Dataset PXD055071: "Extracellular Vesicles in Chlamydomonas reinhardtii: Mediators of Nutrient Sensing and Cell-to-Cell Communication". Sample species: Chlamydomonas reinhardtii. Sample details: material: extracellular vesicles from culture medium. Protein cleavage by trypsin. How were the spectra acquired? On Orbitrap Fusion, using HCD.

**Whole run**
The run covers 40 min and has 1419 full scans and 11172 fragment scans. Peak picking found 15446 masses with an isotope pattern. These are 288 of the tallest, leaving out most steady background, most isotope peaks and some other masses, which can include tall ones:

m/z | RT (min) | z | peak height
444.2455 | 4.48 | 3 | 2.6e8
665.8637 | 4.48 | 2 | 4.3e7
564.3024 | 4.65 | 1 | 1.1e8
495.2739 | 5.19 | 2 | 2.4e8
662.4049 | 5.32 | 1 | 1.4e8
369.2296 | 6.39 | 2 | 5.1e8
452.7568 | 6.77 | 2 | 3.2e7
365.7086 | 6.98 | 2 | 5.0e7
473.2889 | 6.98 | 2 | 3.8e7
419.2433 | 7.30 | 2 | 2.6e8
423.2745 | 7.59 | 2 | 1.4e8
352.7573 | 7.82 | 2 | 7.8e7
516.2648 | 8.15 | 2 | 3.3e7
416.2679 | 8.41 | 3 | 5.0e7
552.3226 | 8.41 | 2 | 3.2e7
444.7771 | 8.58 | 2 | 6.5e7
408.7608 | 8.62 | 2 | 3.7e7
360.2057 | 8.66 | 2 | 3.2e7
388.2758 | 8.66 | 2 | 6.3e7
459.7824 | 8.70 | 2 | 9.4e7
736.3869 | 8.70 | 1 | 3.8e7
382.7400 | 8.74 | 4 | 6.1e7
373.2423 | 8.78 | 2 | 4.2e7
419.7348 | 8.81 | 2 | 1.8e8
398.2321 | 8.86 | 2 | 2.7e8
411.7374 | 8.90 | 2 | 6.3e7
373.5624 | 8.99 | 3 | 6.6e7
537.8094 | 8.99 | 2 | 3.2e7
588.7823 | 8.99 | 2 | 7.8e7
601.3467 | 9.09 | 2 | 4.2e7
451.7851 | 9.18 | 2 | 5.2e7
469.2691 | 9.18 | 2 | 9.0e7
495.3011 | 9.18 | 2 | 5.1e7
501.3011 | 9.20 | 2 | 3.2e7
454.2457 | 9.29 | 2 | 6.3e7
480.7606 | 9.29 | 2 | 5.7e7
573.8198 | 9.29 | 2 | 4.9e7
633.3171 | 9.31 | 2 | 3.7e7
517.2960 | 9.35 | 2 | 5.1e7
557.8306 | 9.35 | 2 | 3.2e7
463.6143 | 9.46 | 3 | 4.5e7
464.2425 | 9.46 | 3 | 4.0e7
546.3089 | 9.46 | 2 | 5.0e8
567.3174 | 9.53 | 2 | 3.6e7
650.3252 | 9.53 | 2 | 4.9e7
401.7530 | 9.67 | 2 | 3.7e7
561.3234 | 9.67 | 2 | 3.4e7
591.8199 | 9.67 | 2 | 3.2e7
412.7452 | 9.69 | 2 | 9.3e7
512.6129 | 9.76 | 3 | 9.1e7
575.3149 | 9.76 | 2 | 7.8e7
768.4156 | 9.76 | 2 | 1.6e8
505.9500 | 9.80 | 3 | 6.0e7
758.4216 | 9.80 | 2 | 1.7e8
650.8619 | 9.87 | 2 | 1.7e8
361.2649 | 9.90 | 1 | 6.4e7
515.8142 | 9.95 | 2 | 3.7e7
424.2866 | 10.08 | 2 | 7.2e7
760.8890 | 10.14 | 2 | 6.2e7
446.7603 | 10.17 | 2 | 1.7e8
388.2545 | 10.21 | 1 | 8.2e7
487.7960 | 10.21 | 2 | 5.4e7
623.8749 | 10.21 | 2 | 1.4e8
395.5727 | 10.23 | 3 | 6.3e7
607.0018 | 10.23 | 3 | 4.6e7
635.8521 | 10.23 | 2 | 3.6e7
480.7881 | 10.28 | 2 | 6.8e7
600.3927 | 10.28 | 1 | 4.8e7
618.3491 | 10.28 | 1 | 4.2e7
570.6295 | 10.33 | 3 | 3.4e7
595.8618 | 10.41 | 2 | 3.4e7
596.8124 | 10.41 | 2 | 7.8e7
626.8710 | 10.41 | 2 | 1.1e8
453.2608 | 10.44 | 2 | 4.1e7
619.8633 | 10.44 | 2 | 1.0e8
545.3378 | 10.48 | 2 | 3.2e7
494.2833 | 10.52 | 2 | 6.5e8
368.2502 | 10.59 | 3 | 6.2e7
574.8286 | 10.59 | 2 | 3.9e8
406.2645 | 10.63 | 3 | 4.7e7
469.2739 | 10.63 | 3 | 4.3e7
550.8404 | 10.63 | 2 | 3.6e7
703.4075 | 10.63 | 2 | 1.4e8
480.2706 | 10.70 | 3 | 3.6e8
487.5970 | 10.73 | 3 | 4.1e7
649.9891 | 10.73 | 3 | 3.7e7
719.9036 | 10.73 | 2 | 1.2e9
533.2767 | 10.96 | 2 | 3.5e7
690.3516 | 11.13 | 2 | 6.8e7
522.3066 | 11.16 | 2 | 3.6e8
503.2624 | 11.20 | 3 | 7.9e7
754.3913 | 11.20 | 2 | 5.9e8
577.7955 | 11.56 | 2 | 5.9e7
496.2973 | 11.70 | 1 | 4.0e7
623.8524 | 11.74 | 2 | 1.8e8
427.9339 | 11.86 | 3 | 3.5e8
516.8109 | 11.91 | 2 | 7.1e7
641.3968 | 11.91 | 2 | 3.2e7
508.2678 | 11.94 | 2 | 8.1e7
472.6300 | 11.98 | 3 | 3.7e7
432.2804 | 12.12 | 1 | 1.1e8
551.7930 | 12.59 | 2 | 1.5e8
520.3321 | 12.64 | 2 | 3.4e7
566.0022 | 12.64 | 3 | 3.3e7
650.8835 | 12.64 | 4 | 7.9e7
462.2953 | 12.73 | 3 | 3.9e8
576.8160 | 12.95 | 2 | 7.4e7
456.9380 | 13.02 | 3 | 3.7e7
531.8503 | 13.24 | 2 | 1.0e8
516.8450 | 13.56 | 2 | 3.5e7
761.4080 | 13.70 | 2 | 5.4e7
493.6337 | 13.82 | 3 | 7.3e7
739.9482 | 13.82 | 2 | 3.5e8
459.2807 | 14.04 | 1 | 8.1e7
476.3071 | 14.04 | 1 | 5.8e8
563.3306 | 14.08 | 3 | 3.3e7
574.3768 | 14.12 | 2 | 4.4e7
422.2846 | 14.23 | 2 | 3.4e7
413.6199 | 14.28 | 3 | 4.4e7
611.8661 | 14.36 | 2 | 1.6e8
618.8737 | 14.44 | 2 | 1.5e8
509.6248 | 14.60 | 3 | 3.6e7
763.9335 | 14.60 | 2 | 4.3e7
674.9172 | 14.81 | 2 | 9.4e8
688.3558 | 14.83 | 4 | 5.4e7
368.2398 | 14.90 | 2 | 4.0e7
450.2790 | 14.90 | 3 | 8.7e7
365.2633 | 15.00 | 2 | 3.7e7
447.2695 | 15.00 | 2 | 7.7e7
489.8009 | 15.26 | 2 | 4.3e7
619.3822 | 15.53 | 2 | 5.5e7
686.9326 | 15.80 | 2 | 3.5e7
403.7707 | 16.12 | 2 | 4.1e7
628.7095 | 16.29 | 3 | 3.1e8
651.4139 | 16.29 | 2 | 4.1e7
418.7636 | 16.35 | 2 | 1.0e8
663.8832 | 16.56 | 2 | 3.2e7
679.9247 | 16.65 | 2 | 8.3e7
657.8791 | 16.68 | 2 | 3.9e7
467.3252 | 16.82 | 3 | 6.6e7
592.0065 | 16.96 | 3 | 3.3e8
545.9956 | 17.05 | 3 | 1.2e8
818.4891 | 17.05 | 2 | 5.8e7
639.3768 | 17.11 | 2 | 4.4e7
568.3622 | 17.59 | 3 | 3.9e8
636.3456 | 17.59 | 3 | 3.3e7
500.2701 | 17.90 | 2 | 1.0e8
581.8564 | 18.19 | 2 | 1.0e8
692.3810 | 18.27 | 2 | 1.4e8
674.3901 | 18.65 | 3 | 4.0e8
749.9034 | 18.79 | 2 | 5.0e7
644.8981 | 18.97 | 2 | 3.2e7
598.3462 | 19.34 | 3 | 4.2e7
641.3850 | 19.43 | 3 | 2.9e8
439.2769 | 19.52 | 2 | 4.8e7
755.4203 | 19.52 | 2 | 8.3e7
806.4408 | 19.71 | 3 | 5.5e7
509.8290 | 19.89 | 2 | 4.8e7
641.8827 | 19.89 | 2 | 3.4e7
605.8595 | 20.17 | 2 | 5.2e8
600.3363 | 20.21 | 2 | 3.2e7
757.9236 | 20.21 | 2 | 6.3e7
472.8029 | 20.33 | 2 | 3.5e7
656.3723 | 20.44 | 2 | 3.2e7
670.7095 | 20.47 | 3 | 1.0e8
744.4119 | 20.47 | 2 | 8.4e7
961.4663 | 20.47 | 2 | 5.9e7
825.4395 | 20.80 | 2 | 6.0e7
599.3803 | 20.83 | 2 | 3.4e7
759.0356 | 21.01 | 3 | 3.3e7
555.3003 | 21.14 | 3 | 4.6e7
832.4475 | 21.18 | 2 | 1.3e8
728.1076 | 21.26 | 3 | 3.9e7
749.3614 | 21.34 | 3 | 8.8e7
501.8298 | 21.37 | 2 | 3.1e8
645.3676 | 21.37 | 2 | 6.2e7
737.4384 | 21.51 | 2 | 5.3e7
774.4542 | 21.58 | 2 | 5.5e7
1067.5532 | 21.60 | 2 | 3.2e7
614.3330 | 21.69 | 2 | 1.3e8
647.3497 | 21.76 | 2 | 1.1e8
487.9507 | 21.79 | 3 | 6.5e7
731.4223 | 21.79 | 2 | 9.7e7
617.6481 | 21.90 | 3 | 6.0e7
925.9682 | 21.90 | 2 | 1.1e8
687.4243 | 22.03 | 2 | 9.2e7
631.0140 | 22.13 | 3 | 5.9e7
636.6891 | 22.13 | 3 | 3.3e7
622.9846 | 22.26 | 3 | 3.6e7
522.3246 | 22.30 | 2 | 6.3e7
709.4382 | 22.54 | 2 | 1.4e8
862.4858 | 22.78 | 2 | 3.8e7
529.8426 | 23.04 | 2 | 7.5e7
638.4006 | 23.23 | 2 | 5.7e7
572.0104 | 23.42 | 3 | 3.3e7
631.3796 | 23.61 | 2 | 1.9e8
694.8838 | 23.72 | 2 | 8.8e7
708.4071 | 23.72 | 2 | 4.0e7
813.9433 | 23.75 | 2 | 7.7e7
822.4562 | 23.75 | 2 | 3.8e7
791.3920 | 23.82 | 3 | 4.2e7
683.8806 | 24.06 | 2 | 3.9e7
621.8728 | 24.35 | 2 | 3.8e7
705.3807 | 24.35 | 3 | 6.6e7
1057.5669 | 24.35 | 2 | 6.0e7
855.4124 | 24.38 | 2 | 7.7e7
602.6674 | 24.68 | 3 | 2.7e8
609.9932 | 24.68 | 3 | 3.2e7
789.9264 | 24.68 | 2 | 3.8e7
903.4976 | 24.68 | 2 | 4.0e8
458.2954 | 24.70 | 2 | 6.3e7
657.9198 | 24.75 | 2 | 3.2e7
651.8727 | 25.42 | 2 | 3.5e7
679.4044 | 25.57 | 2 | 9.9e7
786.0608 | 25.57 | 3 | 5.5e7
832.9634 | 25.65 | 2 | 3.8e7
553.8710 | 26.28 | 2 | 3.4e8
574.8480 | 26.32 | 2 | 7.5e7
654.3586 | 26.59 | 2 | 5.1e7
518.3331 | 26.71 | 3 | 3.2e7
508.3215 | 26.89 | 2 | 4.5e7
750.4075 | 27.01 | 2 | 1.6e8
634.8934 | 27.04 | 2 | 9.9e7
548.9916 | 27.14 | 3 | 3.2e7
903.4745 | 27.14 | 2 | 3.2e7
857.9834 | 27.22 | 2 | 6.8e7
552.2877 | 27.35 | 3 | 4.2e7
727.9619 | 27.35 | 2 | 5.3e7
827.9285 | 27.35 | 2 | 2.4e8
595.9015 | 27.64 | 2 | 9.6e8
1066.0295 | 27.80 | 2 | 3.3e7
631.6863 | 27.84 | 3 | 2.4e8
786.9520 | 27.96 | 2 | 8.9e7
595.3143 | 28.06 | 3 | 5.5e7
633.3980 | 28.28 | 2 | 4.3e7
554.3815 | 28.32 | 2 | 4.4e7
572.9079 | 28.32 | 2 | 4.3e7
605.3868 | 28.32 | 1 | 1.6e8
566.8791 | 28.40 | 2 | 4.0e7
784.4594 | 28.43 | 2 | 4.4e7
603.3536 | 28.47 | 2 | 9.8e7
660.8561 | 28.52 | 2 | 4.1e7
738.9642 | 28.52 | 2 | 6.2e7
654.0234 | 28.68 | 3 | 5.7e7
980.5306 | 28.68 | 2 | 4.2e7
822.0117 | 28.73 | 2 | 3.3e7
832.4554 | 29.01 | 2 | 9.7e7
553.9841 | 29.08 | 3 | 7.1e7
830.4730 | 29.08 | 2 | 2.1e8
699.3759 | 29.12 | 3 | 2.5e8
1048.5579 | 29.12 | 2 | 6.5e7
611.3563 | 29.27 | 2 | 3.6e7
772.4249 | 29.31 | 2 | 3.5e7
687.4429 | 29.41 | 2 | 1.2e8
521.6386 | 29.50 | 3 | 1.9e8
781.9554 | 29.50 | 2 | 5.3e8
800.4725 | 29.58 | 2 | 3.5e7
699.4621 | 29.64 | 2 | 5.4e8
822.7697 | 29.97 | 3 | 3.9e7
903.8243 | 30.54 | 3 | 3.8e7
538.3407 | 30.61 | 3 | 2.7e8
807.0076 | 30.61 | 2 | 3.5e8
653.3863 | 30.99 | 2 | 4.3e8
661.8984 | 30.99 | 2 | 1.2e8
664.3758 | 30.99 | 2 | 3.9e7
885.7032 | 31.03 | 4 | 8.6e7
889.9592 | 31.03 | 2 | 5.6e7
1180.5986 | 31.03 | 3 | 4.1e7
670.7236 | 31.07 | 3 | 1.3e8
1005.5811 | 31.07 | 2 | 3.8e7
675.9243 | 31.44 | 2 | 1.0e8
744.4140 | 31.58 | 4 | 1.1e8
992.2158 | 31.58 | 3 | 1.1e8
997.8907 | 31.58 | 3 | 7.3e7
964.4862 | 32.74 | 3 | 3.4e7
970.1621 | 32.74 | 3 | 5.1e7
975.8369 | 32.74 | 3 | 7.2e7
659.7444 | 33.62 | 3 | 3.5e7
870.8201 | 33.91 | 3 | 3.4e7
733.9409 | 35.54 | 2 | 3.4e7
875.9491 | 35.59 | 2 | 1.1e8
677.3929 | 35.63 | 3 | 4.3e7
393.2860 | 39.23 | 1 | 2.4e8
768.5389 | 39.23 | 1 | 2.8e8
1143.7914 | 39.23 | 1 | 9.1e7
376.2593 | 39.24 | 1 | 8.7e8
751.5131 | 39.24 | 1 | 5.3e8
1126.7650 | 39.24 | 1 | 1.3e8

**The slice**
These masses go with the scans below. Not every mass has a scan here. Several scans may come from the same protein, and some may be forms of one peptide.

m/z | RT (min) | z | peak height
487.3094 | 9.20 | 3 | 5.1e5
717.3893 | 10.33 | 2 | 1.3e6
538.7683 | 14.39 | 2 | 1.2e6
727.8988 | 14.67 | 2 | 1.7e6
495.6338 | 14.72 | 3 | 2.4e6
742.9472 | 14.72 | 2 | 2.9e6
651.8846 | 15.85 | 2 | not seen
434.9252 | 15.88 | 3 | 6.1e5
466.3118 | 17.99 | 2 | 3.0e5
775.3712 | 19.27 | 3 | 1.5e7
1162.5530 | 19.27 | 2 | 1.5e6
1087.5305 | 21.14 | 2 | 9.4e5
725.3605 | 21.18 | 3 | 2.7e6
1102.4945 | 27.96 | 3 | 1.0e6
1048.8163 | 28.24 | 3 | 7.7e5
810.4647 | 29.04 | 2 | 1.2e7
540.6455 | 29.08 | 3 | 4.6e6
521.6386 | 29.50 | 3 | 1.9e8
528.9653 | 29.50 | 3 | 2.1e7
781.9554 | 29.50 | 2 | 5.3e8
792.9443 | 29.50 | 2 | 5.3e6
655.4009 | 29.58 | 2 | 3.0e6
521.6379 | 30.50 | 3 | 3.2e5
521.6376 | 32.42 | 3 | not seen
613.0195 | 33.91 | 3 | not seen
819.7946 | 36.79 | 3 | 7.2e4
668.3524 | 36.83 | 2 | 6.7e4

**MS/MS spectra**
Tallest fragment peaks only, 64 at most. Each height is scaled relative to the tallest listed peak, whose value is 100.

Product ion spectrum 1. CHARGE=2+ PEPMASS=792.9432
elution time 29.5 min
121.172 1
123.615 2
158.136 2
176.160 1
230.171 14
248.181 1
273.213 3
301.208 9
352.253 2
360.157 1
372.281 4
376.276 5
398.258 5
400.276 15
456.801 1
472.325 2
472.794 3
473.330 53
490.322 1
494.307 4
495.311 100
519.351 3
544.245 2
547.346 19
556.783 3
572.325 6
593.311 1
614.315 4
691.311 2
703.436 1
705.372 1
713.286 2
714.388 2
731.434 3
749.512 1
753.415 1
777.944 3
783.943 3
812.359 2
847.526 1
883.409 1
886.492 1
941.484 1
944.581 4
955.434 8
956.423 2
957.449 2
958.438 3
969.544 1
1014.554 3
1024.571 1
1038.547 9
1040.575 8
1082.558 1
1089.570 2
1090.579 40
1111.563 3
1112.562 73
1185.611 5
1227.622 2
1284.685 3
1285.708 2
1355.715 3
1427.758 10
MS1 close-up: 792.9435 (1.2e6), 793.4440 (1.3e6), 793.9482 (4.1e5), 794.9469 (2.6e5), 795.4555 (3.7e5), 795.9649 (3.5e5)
Peak labels: 1112.562 = b8, 473.330 = y2, 547.346 = b3, 400.276 = b2, 230.171 = whole tag, 1038.547 = y7, 301.208 = b1, 376.276 = y1, 1185.611 = y8, 372.281 = a2, 731.434 = b5, 1284.685 = y9, 273.213 = a1, 783.943 = prec-H2O²⁺, 519.351 = a3, 593.311 = y8²⁺, 941.484 = y6, 703.436 = a5
Proposed peptide: [+229.1629]-AVFPSPFDPK[+229.1629] plus a sodium ion in place of a proton (+21.982 Da), site not determined - fairly confident
Protein: Cell wall glycoprotein GP2 (gp2, A1KR25)

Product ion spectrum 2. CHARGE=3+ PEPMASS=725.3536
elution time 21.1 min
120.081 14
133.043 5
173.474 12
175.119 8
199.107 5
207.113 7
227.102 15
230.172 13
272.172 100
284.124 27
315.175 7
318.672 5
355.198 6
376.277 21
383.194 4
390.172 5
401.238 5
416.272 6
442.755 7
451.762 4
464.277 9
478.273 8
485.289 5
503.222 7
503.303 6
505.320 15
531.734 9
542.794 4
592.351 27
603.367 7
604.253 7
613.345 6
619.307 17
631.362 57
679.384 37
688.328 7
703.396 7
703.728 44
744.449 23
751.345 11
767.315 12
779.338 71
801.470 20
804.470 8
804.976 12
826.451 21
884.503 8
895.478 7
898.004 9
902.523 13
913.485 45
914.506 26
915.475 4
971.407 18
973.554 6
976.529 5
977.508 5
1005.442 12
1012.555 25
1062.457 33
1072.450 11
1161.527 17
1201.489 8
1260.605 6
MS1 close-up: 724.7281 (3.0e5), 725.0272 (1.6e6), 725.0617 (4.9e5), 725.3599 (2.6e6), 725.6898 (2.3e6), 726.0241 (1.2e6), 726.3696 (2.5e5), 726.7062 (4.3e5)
Peak labels: 272.172 = y2, 631.362 = b4, 744.449 = b5, 801.470 = b6, 971.407 = y8, 120.081 = immonium F, 230.172 = whole tag, 902.523 = b7, 767.315 = y6, 1072.450 = y9, 175.119 = y1, 884.503 = b7-H2O, 1201.489 = y10, 603.367 = a4, 604.253 = y5, 416.272 = b2, 613.345 = b4-H2O, 973.554 = b8, 503.303 = b3, 133.043 = immonium C(cam), 485.289 = b3-H2O
Proposed peptide: [+229.1629]-SVSQIGTAETGFYC[+57.0215]GDPR - confident
Protein: Cell wall glycoprotein GP2 (gp2, A1KR25)

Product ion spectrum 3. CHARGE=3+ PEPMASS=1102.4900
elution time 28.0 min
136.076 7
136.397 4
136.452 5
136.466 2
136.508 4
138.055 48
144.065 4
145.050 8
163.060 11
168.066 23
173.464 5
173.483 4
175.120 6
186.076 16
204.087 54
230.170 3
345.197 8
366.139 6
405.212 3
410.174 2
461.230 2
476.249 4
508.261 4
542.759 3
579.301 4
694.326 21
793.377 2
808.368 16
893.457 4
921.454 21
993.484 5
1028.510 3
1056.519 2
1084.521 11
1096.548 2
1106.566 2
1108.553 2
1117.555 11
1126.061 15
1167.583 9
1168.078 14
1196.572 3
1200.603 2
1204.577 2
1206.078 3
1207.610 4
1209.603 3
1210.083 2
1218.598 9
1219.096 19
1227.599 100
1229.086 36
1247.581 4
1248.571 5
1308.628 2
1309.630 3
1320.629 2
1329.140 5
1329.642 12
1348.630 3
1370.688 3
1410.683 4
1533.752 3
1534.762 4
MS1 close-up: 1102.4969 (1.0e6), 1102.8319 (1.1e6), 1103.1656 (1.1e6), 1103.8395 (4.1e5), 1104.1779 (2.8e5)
Peak labels: 1227.599 = Y1²⁺, 204.087 = oxonium HexNAc, 138.055 = oxonium HexNAc fragment, 168.066 = oxonium HexNAc-2H2O, 921.454 = b6, 694.326 = b4, 186.076 = oxonium HexNAc-H2O, 808.368 = b5, 1126.061 = Y0²⁺, 1329.642 = Y2²⁺ 13C, 1084.521 = b7, 345.197 = b1, 136.076 = immonium Y, 366.139 = oxonium HexHexNAc, 175.120 = y1, 1329.140 = Y2²⁺, 144.065 = oxonium HexNAc fragment, 508.261 = b2, 1247.581 = b8, 579.301 = b3, 476.249 = y4, 893.457 = a6, 1348.630 = b9, 405.212 = y3, 230.170 = whole tag, 1320.629 = a9, 1056.519 = a7
Proposed peptide: [+229.1629]-DYADNIYYTLSLN[+1054.3700]ATER - fairly confident
Protein: Cell wall glycoprotein GP2 (gp2, A1KR25)

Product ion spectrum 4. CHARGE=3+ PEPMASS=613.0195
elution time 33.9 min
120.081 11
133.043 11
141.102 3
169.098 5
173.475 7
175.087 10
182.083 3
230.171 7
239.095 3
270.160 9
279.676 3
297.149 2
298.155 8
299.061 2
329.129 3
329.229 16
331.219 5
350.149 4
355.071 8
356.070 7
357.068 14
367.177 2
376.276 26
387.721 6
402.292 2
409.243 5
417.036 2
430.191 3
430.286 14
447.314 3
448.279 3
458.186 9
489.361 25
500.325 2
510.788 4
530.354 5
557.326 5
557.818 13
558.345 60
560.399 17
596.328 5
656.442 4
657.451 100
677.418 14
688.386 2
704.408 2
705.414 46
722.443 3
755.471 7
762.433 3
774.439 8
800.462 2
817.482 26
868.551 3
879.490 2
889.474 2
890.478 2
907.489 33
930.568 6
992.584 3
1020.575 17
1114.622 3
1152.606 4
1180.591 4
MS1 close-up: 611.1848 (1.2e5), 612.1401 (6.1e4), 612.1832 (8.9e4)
Peak labels: 657.451 = y4, 558.345 = b3, 705.414 = b4, 907.489 = b5, 817.482 = y5, 376.276 = y1, 489.361 = y2, 560.399 = y3, 1020.575 = b6, 329.229 = y4²⁺, 677.418 = a4, 430.286 = b2, 120.081 = immonium F, 133.043 = immonium C(cam), 230.171 = whole tag, 930.568 = y6, 409.243 = y5²⁺, 169.098 = int(PA), 331.219 = b1, 530.354 = a3, 350.149 = int(FW[+15.9949]), 329.129 = int(C[+57.0215]PA), 141.102 = int(PA-CO), 992.584 = a6, 890.478 = b5-H2O 13C, 889.474 = b5-H2O, 800.462 = y5-NH3, 688.386 = b4-NH3, 879.490 = a5, 402.292 = a2
Proposed peptide: [+229.1629]-TVQFW[+15.9949]LC[+57.0215]PALK[+229.1629] - fairly confident
Protein: Cell wall glycoprotein GP2 (gp2, A1KR25)

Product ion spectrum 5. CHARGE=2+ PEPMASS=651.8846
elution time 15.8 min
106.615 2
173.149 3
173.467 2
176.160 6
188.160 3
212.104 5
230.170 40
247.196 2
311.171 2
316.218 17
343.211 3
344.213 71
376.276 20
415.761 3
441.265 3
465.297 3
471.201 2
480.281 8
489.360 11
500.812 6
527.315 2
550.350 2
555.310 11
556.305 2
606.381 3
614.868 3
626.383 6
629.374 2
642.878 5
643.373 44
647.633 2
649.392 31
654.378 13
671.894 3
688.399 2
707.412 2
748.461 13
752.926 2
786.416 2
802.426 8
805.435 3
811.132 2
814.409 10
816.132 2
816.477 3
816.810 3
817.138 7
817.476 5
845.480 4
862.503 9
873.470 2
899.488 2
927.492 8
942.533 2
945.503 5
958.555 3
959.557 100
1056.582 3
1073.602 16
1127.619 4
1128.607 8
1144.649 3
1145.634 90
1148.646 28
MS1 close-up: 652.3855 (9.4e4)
Peak labels: 959.557 = y6, 344.213 = b1, 643.373 = prec-NH3²⁺, 230.170 = whole tag, 649.392 = y3, 376.276 = y1, 316.218 = a1, 748.461 = y4, 654.378 = b4, 489.360 = y2, 555.310 = b3, 814.409 = b5, 862.503 = y5, 927.492 = b6, 480.281 = y6²⁺, 626.383 = a4, 642.878 = prec-H2O²⁺, 212.104 = int(PN), 845.480 = y5-NH3, 441.265 = b2, 311.171 = int(PNV), 786.416 = a5, 942.533 = y6-NH3, 471.201 = int(PNVC[+57.0215]), 527.315 = a3
Proposed peptide: [+229.1629]-NPNVC[+57.0215]LK[+229.1629] - confident
Protein: Cell wall glycoprotein GP2 (gp2, A1KR25)

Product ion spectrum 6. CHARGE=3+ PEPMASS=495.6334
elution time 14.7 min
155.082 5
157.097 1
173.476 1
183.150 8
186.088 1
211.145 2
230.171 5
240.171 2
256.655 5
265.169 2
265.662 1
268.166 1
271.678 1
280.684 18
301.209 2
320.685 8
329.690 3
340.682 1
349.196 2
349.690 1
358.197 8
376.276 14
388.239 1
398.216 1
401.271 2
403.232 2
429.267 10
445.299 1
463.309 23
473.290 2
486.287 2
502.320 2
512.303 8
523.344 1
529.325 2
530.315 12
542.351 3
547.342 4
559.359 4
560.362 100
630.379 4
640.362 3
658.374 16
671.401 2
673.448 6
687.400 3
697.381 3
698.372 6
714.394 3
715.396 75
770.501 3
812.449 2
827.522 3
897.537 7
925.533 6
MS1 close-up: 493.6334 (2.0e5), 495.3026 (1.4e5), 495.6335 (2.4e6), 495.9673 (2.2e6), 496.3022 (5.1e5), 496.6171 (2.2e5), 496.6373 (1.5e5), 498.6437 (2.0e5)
Peak labels: 560.362 = y3, 715.396 = b6, 463.309 = y2, 280.684 = y3²⁺, 658.374 = b5, 376.276 = y1, 530.315 = b4, 429.267 = b3, 183.150 = int(PL-CO), 512.303 = b4-H2O, 897.537 = a8, 698.372 = b6-NH3, 673.448 = y4, 925.533 = b8, 230.171 = whole tag, 155.082 = int(GP), 630.379 = a5, 542.351 = y3-H2O, 770.501 = y5, 697.381 = b6-H2O, 687.400 = a6, 640.362 = b5-H2O, 827.522 = y6, 502.320 = a4, 211.145 = int(PL), 301.209 = b1, 401.271 = a3, 812.449 = b7, 271.678 = y3-H2O²⁺, 445.299 = y2-H2O, 268.166 = int(GPL), 186.088 = int(QG)
Proposed peptide: [+229.1629]-AGATQGPLPSK[+229.1629] - confident
Protein: Cell wall glycoprotein GP2 (gp2, A1KR25)

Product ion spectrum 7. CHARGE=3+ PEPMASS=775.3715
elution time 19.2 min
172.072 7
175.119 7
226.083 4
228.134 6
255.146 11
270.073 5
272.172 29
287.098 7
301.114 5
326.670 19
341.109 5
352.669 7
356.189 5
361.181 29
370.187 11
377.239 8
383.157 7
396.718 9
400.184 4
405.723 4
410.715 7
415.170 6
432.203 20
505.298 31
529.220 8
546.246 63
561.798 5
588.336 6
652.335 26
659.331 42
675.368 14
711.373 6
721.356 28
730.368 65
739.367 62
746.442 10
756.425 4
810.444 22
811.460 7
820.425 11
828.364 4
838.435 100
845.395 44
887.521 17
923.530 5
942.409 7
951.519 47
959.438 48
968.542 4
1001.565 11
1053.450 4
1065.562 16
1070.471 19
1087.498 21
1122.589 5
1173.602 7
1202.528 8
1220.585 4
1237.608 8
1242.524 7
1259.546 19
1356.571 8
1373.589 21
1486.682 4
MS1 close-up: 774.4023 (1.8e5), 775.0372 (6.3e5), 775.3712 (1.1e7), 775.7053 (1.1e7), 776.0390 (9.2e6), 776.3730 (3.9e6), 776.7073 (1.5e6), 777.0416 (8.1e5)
Peak labels: 838.435 = b5, 730.368 = y6, 546.246 = y4, 739.367 = b4, 959.438 = y8, 951.519 = b6, 845.395 = y7, 659.331 = y5, 505.298 = b2, 272.172 = y2, 721.356 = b4-H2O, 652.335 = b3, 810.444 = a5, 1373.589 = y12, 1087.498 = y9, 432.203 = y3, 1259.546 = y11, 1070.471 = y9-NH3, 887.521 = b6-CH4SO, 1065.562 = b7, 675.368 = b4-CH4SO, 255.146 = y2-NH3, 1001.565 = b7-CH4SO, 820.425 = b5-H2O, 1237.608 = b9, 1202.528 = y10, 377.239 = b1, 1356.571 = y12-NH3, 529.220 = y4-NH3, 942.409 = y8-NH3, 287.098 = int(NGD), 172.072 = int(NG), 1242.524 = y11-NH3, 175.119 = y1, 588.336 = b3-CH4SO, 711.373 = a4, 228.134 = int(IN), 923.530 = a6, 1122.589 = b8, 301.114 = int(GDQ), 1486.682 = y13, 828.364 = y7-NH3, 1220.585 = b9-NH3, 400.184 = int(INGD)
Proposed peptide: [+229.1629]-FQM[+15.9949]SVINGDQNDAINC[+57.0215]PR - confident
Protein: Cell wall glycoprotein GP2 (gp2, A1KR25)

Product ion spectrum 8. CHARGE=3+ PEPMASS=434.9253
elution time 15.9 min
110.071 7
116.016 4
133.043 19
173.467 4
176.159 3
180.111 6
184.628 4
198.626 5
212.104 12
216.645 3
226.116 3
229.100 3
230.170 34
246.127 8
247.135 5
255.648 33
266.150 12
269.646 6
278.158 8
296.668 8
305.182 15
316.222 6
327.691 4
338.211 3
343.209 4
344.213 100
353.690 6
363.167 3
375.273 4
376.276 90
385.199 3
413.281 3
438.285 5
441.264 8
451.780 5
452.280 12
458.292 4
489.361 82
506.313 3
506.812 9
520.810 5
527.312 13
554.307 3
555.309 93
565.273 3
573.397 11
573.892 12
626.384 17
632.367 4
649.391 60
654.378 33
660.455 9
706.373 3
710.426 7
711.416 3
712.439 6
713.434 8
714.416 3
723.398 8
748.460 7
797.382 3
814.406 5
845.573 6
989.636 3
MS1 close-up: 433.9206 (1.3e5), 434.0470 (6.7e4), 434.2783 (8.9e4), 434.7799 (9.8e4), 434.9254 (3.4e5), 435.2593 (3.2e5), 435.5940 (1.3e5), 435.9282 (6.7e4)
Same neutral mass as scan 5, at another charge and at about the same time. Shared peaks include scan 5's b2, b3, b4, b5, y1, y2, y3 and y4.
Peak labels: 344.213 = b1, 555.309 = b3, 376.276 = y1, 489.361 = y2, 649.391 = y3, 230.170 = whole tag, 654.378 = b4, 133.043 = immonium C(cam), 626.384 = a4, 527.312 = a3, 212.104 = int(PN), 441.264 = b2, 748.460 = y4, 316.222 = a1, 814.406 = b5, 632.367 = y3-NH3, 797.382 = b5-NH3
Proposed peptide: [+229.1629]-NPNVC[+57.0215]LK[+229.1629] - confident
Protein: Cell wall glycoprotein GP2 (gp2, A1KR25)

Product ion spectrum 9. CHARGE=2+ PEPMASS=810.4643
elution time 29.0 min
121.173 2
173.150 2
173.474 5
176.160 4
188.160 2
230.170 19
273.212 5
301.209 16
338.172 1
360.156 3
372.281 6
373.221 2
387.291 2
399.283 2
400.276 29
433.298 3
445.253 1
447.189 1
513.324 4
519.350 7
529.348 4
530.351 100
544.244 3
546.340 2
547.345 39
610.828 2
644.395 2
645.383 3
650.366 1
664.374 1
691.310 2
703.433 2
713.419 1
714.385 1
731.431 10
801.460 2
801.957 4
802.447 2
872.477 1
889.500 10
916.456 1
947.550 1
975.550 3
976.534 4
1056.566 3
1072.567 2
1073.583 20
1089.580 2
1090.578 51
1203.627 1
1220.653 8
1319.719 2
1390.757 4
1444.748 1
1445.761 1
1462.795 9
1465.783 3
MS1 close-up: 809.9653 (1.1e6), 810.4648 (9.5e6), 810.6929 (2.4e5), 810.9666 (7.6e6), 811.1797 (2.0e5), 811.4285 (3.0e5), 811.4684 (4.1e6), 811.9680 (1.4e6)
Peak labels: -
Proposed peptide: unknown

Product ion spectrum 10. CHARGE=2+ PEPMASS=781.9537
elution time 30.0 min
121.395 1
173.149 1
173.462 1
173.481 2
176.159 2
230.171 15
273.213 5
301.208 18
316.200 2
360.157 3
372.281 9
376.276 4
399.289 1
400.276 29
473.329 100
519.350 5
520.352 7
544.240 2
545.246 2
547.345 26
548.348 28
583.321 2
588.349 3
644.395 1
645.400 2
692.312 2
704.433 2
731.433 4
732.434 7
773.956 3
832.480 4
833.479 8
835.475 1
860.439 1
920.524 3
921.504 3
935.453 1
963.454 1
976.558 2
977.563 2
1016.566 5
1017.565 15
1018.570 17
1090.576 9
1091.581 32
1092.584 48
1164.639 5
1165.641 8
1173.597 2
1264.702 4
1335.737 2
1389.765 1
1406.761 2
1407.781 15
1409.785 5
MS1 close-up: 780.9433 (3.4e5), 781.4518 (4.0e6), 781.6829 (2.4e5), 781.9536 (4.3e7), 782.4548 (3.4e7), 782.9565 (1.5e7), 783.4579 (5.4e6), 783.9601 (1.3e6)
Relative to scan 1, the neutral mass is about 21.98 Da lighter. Recurring here: that scan's b1, b2, b3, b5, y1 and y2. Shifted by that mass: scan 1's b8 to 1090.576, y7 to 1016.566.
Peak labels: 473.329 = y2, 400.276 = b2, 547.345 = b3, 301.208 = b1, 230.171 = whole tag, 1090.576 = b8, 372.281 = a2, 273.213 = a1, 1016.566 = y7, 519.350 = a3, 731.433 = b5, 376.276 = y1, 832.480 = y5, 588.349 = y3, 360.157 = int(PFD), 544.240 = int(PSPFD), 644.395 = b4
Proposed peptide: [+229.1629]-AVFPSPFDPK[+229.1629] - confident
Protein: Cell wall glycoprotein GP2 (gp2, A1KR25)

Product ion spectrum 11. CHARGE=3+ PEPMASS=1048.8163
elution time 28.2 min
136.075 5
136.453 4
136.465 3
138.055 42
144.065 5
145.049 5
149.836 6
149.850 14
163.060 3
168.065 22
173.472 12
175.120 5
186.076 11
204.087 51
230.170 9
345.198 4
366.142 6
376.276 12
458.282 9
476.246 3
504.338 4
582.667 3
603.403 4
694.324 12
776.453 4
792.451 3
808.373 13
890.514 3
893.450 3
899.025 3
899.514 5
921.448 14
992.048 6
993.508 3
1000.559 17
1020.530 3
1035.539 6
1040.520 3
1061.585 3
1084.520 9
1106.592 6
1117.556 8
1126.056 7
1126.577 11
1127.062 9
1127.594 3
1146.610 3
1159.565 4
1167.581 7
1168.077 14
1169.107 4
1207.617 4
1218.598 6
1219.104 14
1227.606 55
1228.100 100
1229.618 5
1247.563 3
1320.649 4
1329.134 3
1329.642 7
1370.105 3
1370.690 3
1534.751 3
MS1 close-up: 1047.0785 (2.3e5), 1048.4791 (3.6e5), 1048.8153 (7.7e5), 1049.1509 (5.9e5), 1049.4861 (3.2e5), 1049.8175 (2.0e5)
Peak labels: 1228.100 = Y1²⁺ 13C, 1227.606 = Y1²⁺, 204.087 = oxonium HexNAc, 138.055 = oxonium HexNAc fragment, 168.065 = oxonium HexNAc-2H2O, 921.448 = b6, 808.373 = b5, 694.324 = b4, 186.076 = oxonium HexNAc-H2O, 1084.520 = b7, 230.170 = whole tag, 1126.056 = Y0²⁺, 1329.642 = Y2²⁺ 13C, 1167.581 = y10, 366.142 = oxonium HexHexNAc, 136.075 = immonium Y, 144.065 = oxonium HexNAc fragment, 175.120 = y1, 345.198 = b1, 1329.134 = Y2²⁺, 476.246 = y4, 1247.563 = b8
Proposed peptide: [+229.1629]-DYADNIYYTLSLN[+892.3172]ATER isolated at M+1 - fairly confident
Protein: Cell wall glycoprotein GP2 (gp2, A1KR25)

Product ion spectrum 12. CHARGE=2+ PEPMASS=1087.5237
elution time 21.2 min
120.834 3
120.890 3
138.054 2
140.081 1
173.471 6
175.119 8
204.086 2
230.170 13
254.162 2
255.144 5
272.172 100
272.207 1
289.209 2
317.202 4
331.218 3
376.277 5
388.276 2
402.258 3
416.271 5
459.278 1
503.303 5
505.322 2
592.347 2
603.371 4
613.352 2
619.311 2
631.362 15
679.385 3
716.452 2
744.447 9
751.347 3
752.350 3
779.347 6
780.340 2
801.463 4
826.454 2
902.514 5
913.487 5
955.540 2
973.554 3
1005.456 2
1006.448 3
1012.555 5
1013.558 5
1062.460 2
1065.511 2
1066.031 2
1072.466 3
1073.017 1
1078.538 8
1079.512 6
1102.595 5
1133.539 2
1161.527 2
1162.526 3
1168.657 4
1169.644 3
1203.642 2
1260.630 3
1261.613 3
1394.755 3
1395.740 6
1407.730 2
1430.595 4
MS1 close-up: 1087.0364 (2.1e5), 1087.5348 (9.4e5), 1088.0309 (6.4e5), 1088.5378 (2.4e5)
The same neutral mass as scan 2, in a different charge state and at about the same time. The peaks in common include scan 2's b3, b4, b5, b6, b7, b8, y1 and y2.
Peak labels: 272.172 = y2, 631.362 = b4, 230.170 = whole tag, 744.447 = b5, 175.119 = y1, 255.144 = y2-NH3, 416.271 = b2, 503.303 = b3, 902.514 = b7, 1102.595 = b9, 317.202 = b1, 603.371 = a4, 801.463 = b6, 1430.595 = y13, 973.554 = b8, 1203.642 = b10, 716.452 = a5, 613.352 = b4-H2O, 1407.730 = b12, 388.276 = a2, 254.162 = y2-H2O, 955.540 = b8-H2O, 289.209 = a1
Proposed peptide: [+229.1629]-SVSQIGTAETGFYC[+57.0215]GDPR - confident
Protein: Cell wall glycoprotein GP2 (gp2, A1KR25)

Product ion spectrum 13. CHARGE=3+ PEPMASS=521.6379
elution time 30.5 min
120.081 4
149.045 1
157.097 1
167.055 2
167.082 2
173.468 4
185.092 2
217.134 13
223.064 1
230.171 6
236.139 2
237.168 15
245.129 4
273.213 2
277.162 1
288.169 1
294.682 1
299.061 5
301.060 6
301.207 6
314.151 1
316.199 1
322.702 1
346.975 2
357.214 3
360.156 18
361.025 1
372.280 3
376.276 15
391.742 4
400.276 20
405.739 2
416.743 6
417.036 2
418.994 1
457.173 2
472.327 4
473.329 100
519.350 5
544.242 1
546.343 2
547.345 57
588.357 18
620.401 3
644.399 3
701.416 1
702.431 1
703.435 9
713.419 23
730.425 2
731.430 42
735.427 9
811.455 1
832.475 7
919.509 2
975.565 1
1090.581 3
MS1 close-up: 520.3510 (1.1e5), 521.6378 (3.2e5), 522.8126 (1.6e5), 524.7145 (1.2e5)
The same neutral mass as scan 10, at another charge and at about the same time. Shared peaks include that scan's b3, b4, b5, b8, y1, y2, y3 and y5.
Peak labels: 473.329 = y2, 547.345 = b3, 731.430 = b5, 713.419 = b5-H2O, 400.276 = b2, 588.357 = y3, 360.156 = int(PFD), 376.276 = y1, 237.168 = y2²⁺, 217.134 = int(FP-CO), 735.427 = y4, 703.435 = a5, 832.475 = y5, 416.743 = y5²⁺, 230.171 = whole tag, 301.207 = b1, 519.350 = a3, 245.129 = int(FP), 120.081 = immonium F, 1090.581 = b8, 372.280 = a2, 644.399 = b4, 167.082 = int(PS-H2O), 185.092 = int(PS), 273.213 = a1, 919.509 = y6, 544.242 = int(PSPFD), 294.682 = y3²⁺, 157.097 = int(PS-CO)
Proposed peptide: [+229.1629]-AVFPSPFDPK[+229.1629] - confident
Protein: Cell wall glycoprotein GP2 (gp2, A1KR25)

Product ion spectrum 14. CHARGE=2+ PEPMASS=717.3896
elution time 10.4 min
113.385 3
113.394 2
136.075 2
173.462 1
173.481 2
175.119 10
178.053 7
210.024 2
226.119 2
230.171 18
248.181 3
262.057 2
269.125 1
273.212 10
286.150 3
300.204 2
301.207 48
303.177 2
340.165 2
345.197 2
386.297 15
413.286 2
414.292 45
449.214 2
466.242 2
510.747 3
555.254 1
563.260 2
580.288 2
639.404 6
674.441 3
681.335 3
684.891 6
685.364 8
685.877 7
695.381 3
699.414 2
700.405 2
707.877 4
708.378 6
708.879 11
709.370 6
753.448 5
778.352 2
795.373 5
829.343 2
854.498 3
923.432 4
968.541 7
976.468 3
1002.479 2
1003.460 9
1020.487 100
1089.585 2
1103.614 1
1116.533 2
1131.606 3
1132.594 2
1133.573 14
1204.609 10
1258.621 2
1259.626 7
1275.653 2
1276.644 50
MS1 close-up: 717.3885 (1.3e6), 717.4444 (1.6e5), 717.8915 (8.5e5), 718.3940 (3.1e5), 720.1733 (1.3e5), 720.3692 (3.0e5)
Peak labels: 1020.487 = y8, 301.207 = b1, 414.292 = b2, 230.171 = whole tag, 386.297 = a2, 1133.573 = y9, 708.879 = prec-NH3²⁺, 273.212 = a1, 175.119 = y1, 1003.460 = y8-NH3, 968.541 = b7, 708.378 = prec-H2O²⁺, 639.404 = b4, 795.373 = y6, 753.448 = b5, 923.432 = y7, 854.498 = b6, 1131.606 = b8, 510.747 = y8²⁺, 286.150 = y2-NH3, 681.335 = y5, 136.075 = immonium Y, 580.288 = y4, 466.242 = y3, 1002.479 = y8-H2O, 226.119 = int(PQ), 303.177 = y2, 340.165 = int(PQN), 449.214 = y3-NH3, 563.260 = y4-NH3, 778.352 = y6-NH3, 555.254 = int(PQNTN), 1103.614 = a8
Proposed peptide: [+229.1629]-AIPQNTNYQR - confident
Protein: Cell wall glycoprotein GP2 (gp2, A1KR25)

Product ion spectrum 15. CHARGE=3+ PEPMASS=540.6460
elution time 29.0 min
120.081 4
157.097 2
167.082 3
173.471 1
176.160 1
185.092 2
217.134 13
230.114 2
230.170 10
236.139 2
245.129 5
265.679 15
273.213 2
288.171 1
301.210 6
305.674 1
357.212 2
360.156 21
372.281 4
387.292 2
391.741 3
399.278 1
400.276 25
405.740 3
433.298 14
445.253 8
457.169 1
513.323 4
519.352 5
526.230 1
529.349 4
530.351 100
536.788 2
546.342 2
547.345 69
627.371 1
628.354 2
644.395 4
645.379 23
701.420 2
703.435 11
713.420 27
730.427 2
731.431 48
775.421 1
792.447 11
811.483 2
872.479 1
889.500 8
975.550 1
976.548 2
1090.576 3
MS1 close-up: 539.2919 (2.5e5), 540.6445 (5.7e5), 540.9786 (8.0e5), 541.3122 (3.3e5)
Peak labels: -
Proposed peptide: unidentified

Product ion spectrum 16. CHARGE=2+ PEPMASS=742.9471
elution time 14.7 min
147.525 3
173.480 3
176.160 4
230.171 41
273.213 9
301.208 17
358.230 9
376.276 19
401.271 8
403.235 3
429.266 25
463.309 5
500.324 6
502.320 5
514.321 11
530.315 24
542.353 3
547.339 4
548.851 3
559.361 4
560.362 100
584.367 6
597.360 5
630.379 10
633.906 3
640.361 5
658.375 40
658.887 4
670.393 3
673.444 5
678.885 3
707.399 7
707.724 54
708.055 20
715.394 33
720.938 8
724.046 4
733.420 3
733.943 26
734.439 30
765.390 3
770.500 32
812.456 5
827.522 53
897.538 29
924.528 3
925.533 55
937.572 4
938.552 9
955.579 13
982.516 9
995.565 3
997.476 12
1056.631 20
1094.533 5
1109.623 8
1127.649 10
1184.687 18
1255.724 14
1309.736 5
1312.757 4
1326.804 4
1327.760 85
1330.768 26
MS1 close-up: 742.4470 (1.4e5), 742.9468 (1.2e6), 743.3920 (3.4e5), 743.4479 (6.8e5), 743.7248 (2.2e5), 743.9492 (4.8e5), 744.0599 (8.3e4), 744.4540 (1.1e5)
The same neutral mass as scan 6, at another charge and at about the same time. Shared peaks include that scan's b7, b8, y1, y2, y3, y4, y5 and y6.
Peak labels: 560.362 = y3, 925.533 = b8, 827.522 = y6, 230.171 = whole tag, 658.375 = b5, 715.394 = b6, 770.500 = y5, 734.439 = prec-NH3²⁺, 897.538 = a8, 733.943 = prec-H2O²⁺, 429.266 = b3, 530.315 = b4, 1056.631 = y8, 376.276 = y1, 1184.687 = y10, 301.208 = b1, 955.579 = y7, 630.379 = a5, 938.552 = y7-NH3, 358.230 = b2, 273.213 = a1, 401.271 = a3, 1109.623 = b10, 673.444 = y4, 502.320 = a4, 812.456 = b7, 640.361 = b5-H2O, 463.309 = y2, 937.572 = y7-H2O, 542.353 = y3-H2O
Proposed peptide: [+229.1629]-AGATQGPLPSK[+229.1629] - confident
Protein: Cell wall glycoprotein GP2 (gp2, A1KR25)

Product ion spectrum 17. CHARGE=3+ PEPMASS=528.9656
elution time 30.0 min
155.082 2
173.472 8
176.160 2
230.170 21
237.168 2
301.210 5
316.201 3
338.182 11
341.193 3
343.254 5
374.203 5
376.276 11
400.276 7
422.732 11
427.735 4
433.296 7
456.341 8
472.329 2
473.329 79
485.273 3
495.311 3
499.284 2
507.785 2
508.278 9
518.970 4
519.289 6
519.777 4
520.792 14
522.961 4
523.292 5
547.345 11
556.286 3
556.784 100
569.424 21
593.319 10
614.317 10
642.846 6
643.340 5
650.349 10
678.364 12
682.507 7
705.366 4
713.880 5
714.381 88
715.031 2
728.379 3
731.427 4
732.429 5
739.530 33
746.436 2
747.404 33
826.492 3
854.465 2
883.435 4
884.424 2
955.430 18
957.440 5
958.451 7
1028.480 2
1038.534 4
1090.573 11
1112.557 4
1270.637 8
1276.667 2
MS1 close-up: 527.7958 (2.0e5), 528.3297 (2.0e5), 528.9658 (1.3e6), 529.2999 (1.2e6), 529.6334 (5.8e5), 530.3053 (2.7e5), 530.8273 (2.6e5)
The same neutral mass as scan 1, at another charge. The peaks in common include that scan's b2, b3, b5, b8, y1, y2, y7 and y8²⁺.
Peak labels: 473.329 = y2, 230.170 = whole tag, 376.276 = y1, 547.345 = b3, 593.319 = y8²⁺, 400.276 = b2, 642.846 = y9²⁺, 301.210 = b1, 523.292 = prec-NH3³⁺, 731.427 = b5, 1038.534 = y7, 519.777 = y7²⁺, 522.961 = prec-H2O³⁺, 427.735 = y5²⁺, 1112.557 = b8, 854.465 = y5, 237.168 = y2²⁺
Proposed peptide: [+229.1629]-AVFPSPFDPK[+229.1629] plus a sodium ion in place of a proton (+21.982 Da), site not determined - fairly confident
Protein: Cell wall glycoprotein GP2 (gp2, A1KR25)

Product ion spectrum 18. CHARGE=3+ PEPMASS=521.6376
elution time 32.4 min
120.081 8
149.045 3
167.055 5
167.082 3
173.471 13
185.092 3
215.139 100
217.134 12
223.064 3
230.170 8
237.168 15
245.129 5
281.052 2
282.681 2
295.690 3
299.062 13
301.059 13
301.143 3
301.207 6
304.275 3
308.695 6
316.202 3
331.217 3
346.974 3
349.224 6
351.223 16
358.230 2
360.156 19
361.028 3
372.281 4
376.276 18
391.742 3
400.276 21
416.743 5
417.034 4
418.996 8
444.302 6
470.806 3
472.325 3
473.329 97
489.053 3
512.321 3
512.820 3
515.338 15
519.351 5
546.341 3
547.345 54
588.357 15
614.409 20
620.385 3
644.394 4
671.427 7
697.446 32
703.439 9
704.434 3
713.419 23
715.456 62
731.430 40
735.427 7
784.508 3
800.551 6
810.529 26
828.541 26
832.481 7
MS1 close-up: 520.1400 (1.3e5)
Same precursor as scan 13, but 2 min later. Shared peaks include that scan's b5, y1, y2, y2²⁺, y3, y4, y5 and y5²⁺.
Peak labels: 473.329 = y2, 547.345 = b3, 731.430 = b5, 713.419 = b5-H2O, 400.276 = b2, 360.156 = int(PFD), 376.276 = y1, 237.168 = y2²⁺, 588.357 = y3, 703.439 = a5, 230.170 = whole tag, 120.081 = immonium F, 735.427 = y4, 832.481 = y5, 301.207 = b1, 416.743 = y5²⁺, 519.351 = a3, 644.394 = b4, 372.281 = a2
Proposed peptide: [+229.1629]-AVFPSPFDPK[+229.1629] - confident
Protein: Cell wall glycoprotein GP2 (gp2, A1KR25)

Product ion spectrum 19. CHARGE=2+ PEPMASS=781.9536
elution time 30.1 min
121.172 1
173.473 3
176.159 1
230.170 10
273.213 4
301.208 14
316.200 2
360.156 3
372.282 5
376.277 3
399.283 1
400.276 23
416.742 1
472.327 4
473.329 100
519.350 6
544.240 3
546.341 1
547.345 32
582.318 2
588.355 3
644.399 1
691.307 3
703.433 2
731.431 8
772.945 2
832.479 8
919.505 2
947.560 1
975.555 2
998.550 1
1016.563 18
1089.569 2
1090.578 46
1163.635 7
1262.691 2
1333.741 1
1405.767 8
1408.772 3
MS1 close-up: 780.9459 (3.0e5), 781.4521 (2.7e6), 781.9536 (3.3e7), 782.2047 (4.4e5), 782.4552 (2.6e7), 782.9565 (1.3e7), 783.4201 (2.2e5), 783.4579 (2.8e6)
The same precursor as scan 10 and at about the same time. The peaks in common include that scan's b4, b5, b8, y1, y2, y3, y5 and y7.
Peak labels: 473.329 = y2, 1090.578 = b8, 547.345 = b3, 400.276 = b2, 1016.563 = y7, 301.208 = b1, 230.170 = whole tag, 832.479 = y5, 731.431 = b5, 1163.635 = y8, 519.350 = a3, 372.282 = a2, 273.213 = a1, 544.240 = int(PSPFD), 376.277 = y1, 588.355 = y3, 360.156 = int(PFD), 919.505 = y6, 975.555 = b7, 1262.691 = y9, 772.945 = prec-H2O²⁺, 582.318 = y8²⁺, 703.433 = a5, 644.399 = b4, 998.550 = y7-H2O, 416.742 = y5²⁺, 947.560 = a7
Proposed peptide: [+229.1629]-AVFPSPFDPK[+229.1629] - confident
Protein: Cell wall glycoprotein GP2 (gp2, A1KR25)

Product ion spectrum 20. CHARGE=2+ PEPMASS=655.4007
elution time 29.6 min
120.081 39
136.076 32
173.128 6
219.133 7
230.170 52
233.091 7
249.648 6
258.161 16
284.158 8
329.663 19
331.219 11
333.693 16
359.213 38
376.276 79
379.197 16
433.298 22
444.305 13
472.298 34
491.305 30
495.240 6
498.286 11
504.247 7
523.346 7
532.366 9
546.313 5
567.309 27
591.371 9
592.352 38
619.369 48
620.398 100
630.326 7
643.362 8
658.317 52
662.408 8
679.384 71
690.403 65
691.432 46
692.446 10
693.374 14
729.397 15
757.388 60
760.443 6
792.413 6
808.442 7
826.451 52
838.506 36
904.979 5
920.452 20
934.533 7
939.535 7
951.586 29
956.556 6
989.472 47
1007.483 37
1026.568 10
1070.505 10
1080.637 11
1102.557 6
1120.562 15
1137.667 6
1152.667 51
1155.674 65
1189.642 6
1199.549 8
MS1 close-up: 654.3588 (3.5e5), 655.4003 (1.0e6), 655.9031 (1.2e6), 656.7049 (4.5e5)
Peak labels: 620.398 = y3, 376.276 = y1, 690.403 = b4, 230.170 = whole tag, 619.369 = b3, 691.432 = y4, 120.081 = immonium F, 359.213 = b1, 838.506 = y5, 472.298 = b2, 951.586 = y6, 444.305 = a2, 331.219 = a1, 591.371 = a3, 662.408 = a4, 523.346 = y2, 934.533 = b6
Proposed peptide: [+229.1629]-EIFAPFK[+229.1629] - confident
Protein: Cell wall glycoprotein GP2 (gp2, A1KR25)

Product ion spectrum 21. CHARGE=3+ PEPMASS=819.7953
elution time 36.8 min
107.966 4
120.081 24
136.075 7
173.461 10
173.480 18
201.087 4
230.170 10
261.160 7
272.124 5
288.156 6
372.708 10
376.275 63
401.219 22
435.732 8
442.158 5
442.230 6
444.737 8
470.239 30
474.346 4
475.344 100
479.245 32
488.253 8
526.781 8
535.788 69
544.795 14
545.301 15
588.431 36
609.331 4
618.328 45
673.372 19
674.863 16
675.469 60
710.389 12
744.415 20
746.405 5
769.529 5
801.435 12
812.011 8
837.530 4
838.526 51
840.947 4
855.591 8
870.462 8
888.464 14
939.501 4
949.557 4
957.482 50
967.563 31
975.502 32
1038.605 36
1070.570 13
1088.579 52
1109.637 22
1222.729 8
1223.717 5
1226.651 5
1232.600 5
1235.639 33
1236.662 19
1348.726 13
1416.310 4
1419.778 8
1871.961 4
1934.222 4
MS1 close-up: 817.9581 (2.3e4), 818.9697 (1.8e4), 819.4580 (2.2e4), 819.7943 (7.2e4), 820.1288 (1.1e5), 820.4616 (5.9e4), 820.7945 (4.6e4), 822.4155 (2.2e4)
Peak labels: 475.344 = y2, 376.275 = y1, 675.469 = y4, 1088.579 = b10, 838.526 = y5, 957.482 = b9-H2O, 588.431 = y3, 1038.605 = y7, 1235.639 = b11, 975.502 = b9, 967.563 = y6, 120.081 = immonium F, 1109.637 = y8, 744.415 = b6, 673.372 = b5, 888.464 = b8, 1348.726 = b12, 1070.570 = b10-H2O, 801.435 = b7, 230.170 = whole tag, 870.462 = b8-H2O, 1419.778 = b13, 1222.729 = y9, 261.160 = int(LF), 136.075 = immonium Y, 288.156 = int(SSL), 272.124 = int(AAE), 201.087 = int(AE), 949.557 = y6-H2O
Proposed peptide: [+229.1629]-DLSGAAGSSLFLAAEYSIVK[+229.1629] - confident
Protein: Cell wall glycoprotein GP2 (gp2, A1KR25)

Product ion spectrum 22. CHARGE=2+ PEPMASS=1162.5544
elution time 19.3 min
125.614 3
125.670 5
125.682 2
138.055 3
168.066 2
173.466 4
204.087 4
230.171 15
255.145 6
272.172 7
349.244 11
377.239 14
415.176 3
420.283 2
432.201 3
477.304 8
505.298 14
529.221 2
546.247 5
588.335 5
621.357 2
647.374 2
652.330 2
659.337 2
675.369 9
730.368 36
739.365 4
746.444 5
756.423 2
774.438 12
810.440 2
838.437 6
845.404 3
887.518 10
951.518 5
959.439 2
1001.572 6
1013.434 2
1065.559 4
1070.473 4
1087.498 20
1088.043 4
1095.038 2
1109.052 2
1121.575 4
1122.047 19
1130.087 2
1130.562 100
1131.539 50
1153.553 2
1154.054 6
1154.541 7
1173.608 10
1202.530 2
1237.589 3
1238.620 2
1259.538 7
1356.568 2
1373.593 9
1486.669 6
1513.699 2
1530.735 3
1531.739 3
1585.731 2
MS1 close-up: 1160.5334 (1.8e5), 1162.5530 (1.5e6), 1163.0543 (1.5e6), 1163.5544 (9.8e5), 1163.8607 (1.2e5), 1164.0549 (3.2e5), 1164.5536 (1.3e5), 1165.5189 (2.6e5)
The same neutral mass as scan 7, at another charge and at about the same time. The peaks in common include that scan's y6, y7, y8, y9, y10, y11, y12 and y13.
Peak labels: 1130.562 = prec-CH4SO²⁺, 730.368 = y6, 1087.498 = y9, 230.171 = whole tag, 505.298 = b2, 377.239 = b1, 774.438 = b5-CH4SO, 349.244 = a1, 887.518 = b6-CH4SO, 1173.608 = b9-CH4SO, 675.369 = b4-CH4SO, 1373.593 = y12, 477.304 = a2, 272.172 = y2, 1259.538 = y11, 838.437 = b5, 255.145 = y2-NH3, 1154.054 = prec-NH3²⁺, 1486.669 = y13, 588.335 = b3-CH4SO, 546.247 = y4, 951.518 = b6, 739.365 = b4, 1070.473 = y9-NH3, 1065.559 = b7, 1531.739 = b12-CH4SO 13C, 1530.735 = b12-CH4SO, 432.201 = y3, 1237.589 = b9, 415.176 = y3-NH3, 845.404 = y7, 659.337 = y5, 529.221 = y4-NH3, 959.439 = y8, 810.440 = a5, 1356.568 = y12-NH3, 1153.553 = prec-H2O²⁺, 1202.530 = y10, 652.330 = b3, 1585.731 = y14
Proposed peptide: [+229.1629]-FQM[+15.9949]SVINGDQNDAINC[+57.0215]PR - confident
Protein: Cell wall glycoprotein GP2 (gp2, A1KR25)

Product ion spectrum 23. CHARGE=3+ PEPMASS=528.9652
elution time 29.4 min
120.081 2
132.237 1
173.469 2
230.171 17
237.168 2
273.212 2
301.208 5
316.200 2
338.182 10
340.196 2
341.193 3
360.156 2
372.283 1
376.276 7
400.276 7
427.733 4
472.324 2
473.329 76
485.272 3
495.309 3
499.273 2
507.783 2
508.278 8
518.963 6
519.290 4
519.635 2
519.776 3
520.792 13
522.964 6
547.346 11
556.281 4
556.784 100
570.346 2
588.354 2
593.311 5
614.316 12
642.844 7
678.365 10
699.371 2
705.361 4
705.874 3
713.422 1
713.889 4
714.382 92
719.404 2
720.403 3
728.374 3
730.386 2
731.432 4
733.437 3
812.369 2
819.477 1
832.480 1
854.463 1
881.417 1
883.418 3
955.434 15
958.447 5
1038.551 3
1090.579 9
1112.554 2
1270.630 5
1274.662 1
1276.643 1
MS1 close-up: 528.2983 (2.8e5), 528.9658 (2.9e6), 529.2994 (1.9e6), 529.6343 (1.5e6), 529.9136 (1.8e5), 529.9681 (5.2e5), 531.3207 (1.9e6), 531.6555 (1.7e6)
Same precursor as scan 17. Shared peaks include that scan's y2, y2²⁺, y5, y5²⁺, y7, y7²⁺, y8²⁺ and y9²⁺.
Peak labels: 473.329 = y2, 230.171 = whole tag, 547.346 = b3, 400.276 = b2, 642.844 = y9²⁺, 376.276 = y1, 522.964 = prec-H2O³⁺, 593.311 = y8²⁺, 301.208 = b1, 731.432 = b5, 427.733 = y5²⁺, 519.776 = y7²⁺, 1038.551 = y7, 1112.554 = b8, 273.212 = a1, 120.081 = immonium F, 237.168 = y2²⁺, 854.463 = y5, 713.422 = b5-H2O, 372.283 = a2
Proposed peptide: [+229.1629]-AVFPSPFDPK[+229.1629] with a sodium ion in place of a proton (+21.982 Da); the site is not settled - fairly confident
Protein: Cell wall glycoprotein GP2 (gp2, A1KR25)

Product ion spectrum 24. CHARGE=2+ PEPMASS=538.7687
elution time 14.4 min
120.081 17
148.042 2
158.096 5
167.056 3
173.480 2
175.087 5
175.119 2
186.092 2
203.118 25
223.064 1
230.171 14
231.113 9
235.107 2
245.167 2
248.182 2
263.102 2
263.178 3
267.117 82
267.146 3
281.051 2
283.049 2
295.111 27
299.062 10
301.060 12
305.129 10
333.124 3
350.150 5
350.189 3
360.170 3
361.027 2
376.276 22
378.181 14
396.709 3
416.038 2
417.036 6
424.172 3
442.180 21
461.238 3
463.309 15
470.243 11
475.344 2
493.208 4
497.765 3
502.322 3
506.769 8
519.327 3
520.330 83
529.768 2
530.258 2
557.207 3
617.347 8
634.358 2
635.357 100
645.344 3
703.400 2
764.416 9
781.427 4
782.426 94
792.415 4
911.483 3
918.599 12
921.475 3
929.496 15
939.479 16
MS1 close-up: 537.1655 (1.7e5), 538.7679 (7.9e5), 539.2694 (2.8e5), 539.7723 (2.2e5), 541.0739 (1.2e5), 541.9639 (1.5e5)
Peak labels: 635.357 = y4, 782.426 = y5, 520.330 = y3, 267.117 = a2, 295.111 = b2, 376.276 = y1, 442.180 = b3, 120.081 = immonium F, 463.309 = y2, 929.496 = y6, 378.181 = b3-CH4SO, 230.171 = whole tag, 231.113 = b2-CH4SO, 764.416 = y5-H2O, 506.769 = prec-CH4SO²⁺, 617.347 = y4-H2O, 493.208 = b4-CH4SO, 502.322 = y3-H2O, 557.207 = b4, 911.483 = y6-H2O, 424.172 = b3-H2O, 529.768 = prec-H2O²⁺, 263.102 = int(FD), 530.258 = prec-NH3²⁺, 235.107 = int(FD-CO)
Proposed peptide: M[+15.9949]FFDGSK[+229.1629] - confident
Protein: Cell wall glycoprotein GP2 (gp2, A1KR25)

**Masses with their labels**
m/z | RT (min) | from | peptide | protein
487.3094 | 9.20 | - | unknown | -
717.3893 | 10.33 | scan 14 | [+229.1629]-AIPQNTNYQR | gp2
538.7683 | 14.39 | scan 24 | M[+15.9949]FFDGSK[+229.1629] | gp2
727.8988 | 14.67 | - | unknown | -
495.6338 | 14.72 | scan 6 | [+229.1629]-AGATQGPLPSK[+229.1629] | gp2
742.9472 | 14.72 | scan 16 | [+229.1629]-AGATQGPLPSK[+229.1629] | gp2
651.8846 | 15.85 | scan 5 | [+229.1629]-NPNVC[+57.0215]LK[+229.1629] | gp2
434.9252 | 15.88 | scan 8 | [+229.1629]-NPNVC[+57.0215]LK[+229.1629] | gp2
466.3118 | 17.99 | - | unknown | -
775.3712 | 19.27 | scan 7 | [+229.1629]-FQM[+15.9949]SVINGDQNDAINC[+57.0215]PR | gp2
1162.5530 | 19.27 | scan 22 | [+229.1629]-FQM[+15.9949]SVINGDQNDAINC[+57.0215]PR | gp2
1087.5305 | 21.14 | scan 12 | [+229.1629]-SVSQIGTAETGFYC[+57.0215]GDPR | gp2
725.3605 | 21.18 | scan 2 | [+229.1629]-SVSQIGTAETGFYC[+57.0215]GDPR | gp2
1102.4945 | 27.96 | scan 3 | [+229.1629]-DYADNIYYTLSLN[+1054.3700]ATER | gp2
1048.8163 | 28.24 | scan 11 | [+229.1629]-DYADNIYYTLSLN[+892.3172]ATER isolated at M+1 | gp2
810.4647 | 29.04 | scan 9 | unknown | -
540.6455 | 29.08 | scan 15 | unknown | -
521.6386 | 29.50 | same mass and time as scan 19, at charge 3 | [+229.1629]-AVFPSPFDPK[+229.1629] | gp2
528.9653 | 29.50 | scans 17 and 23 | [+229.1629]-AVFPSPFDPK[+229.1629] + a sodium ion in place of a proton (+21.982 Da) (site open) | gp2
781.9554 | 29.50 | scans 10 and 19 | [+229.1629]-AVFPSPFDPK[+229.1629] | gp2
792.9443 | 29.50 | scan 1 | [+229.1629]-AVFPSPFDPK[+229.1629] + a sodium ion in place of a proton (+21.982 Da) (site open) | gp2
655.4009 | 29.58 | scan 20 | [+229.1629]-EIFAPFK[+229.1629] | gp2
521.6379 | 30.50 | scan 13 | [+229.1629]-AVFPSPFDPK[+229.1629] | gp2
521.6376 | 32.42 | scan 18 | [+229.1629]-AVFPSPFDPK[+229.1629] | gp2
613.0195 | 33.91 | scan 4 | [+229.1629]-TVQFW[+15.9949]LC[+57.0215]PALK[+229.1629] | gp2
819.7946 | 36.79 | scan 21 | [+229.1629]-DLSGAAGSSLFLAAEYSIVK[+229.1629] | gp2
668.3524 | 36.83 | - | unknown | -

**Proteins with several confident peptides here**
- Scans 1, 2, 3, 4, 5, 6, 7, 8, 10, 11, 12, 13, 14, 16, 17, 18, 19, 20, 21, 22, 23 and 24: 11 peptides of Cell wall glycoprotein GP2 (gp2, A1KR25). These scans cover residues 96-112, 200-230, 232-249, 381-387, 412-418, 547-556, 823-840, 1073-1079, 1092-1102 and 1190-1199 of its 1226 residues.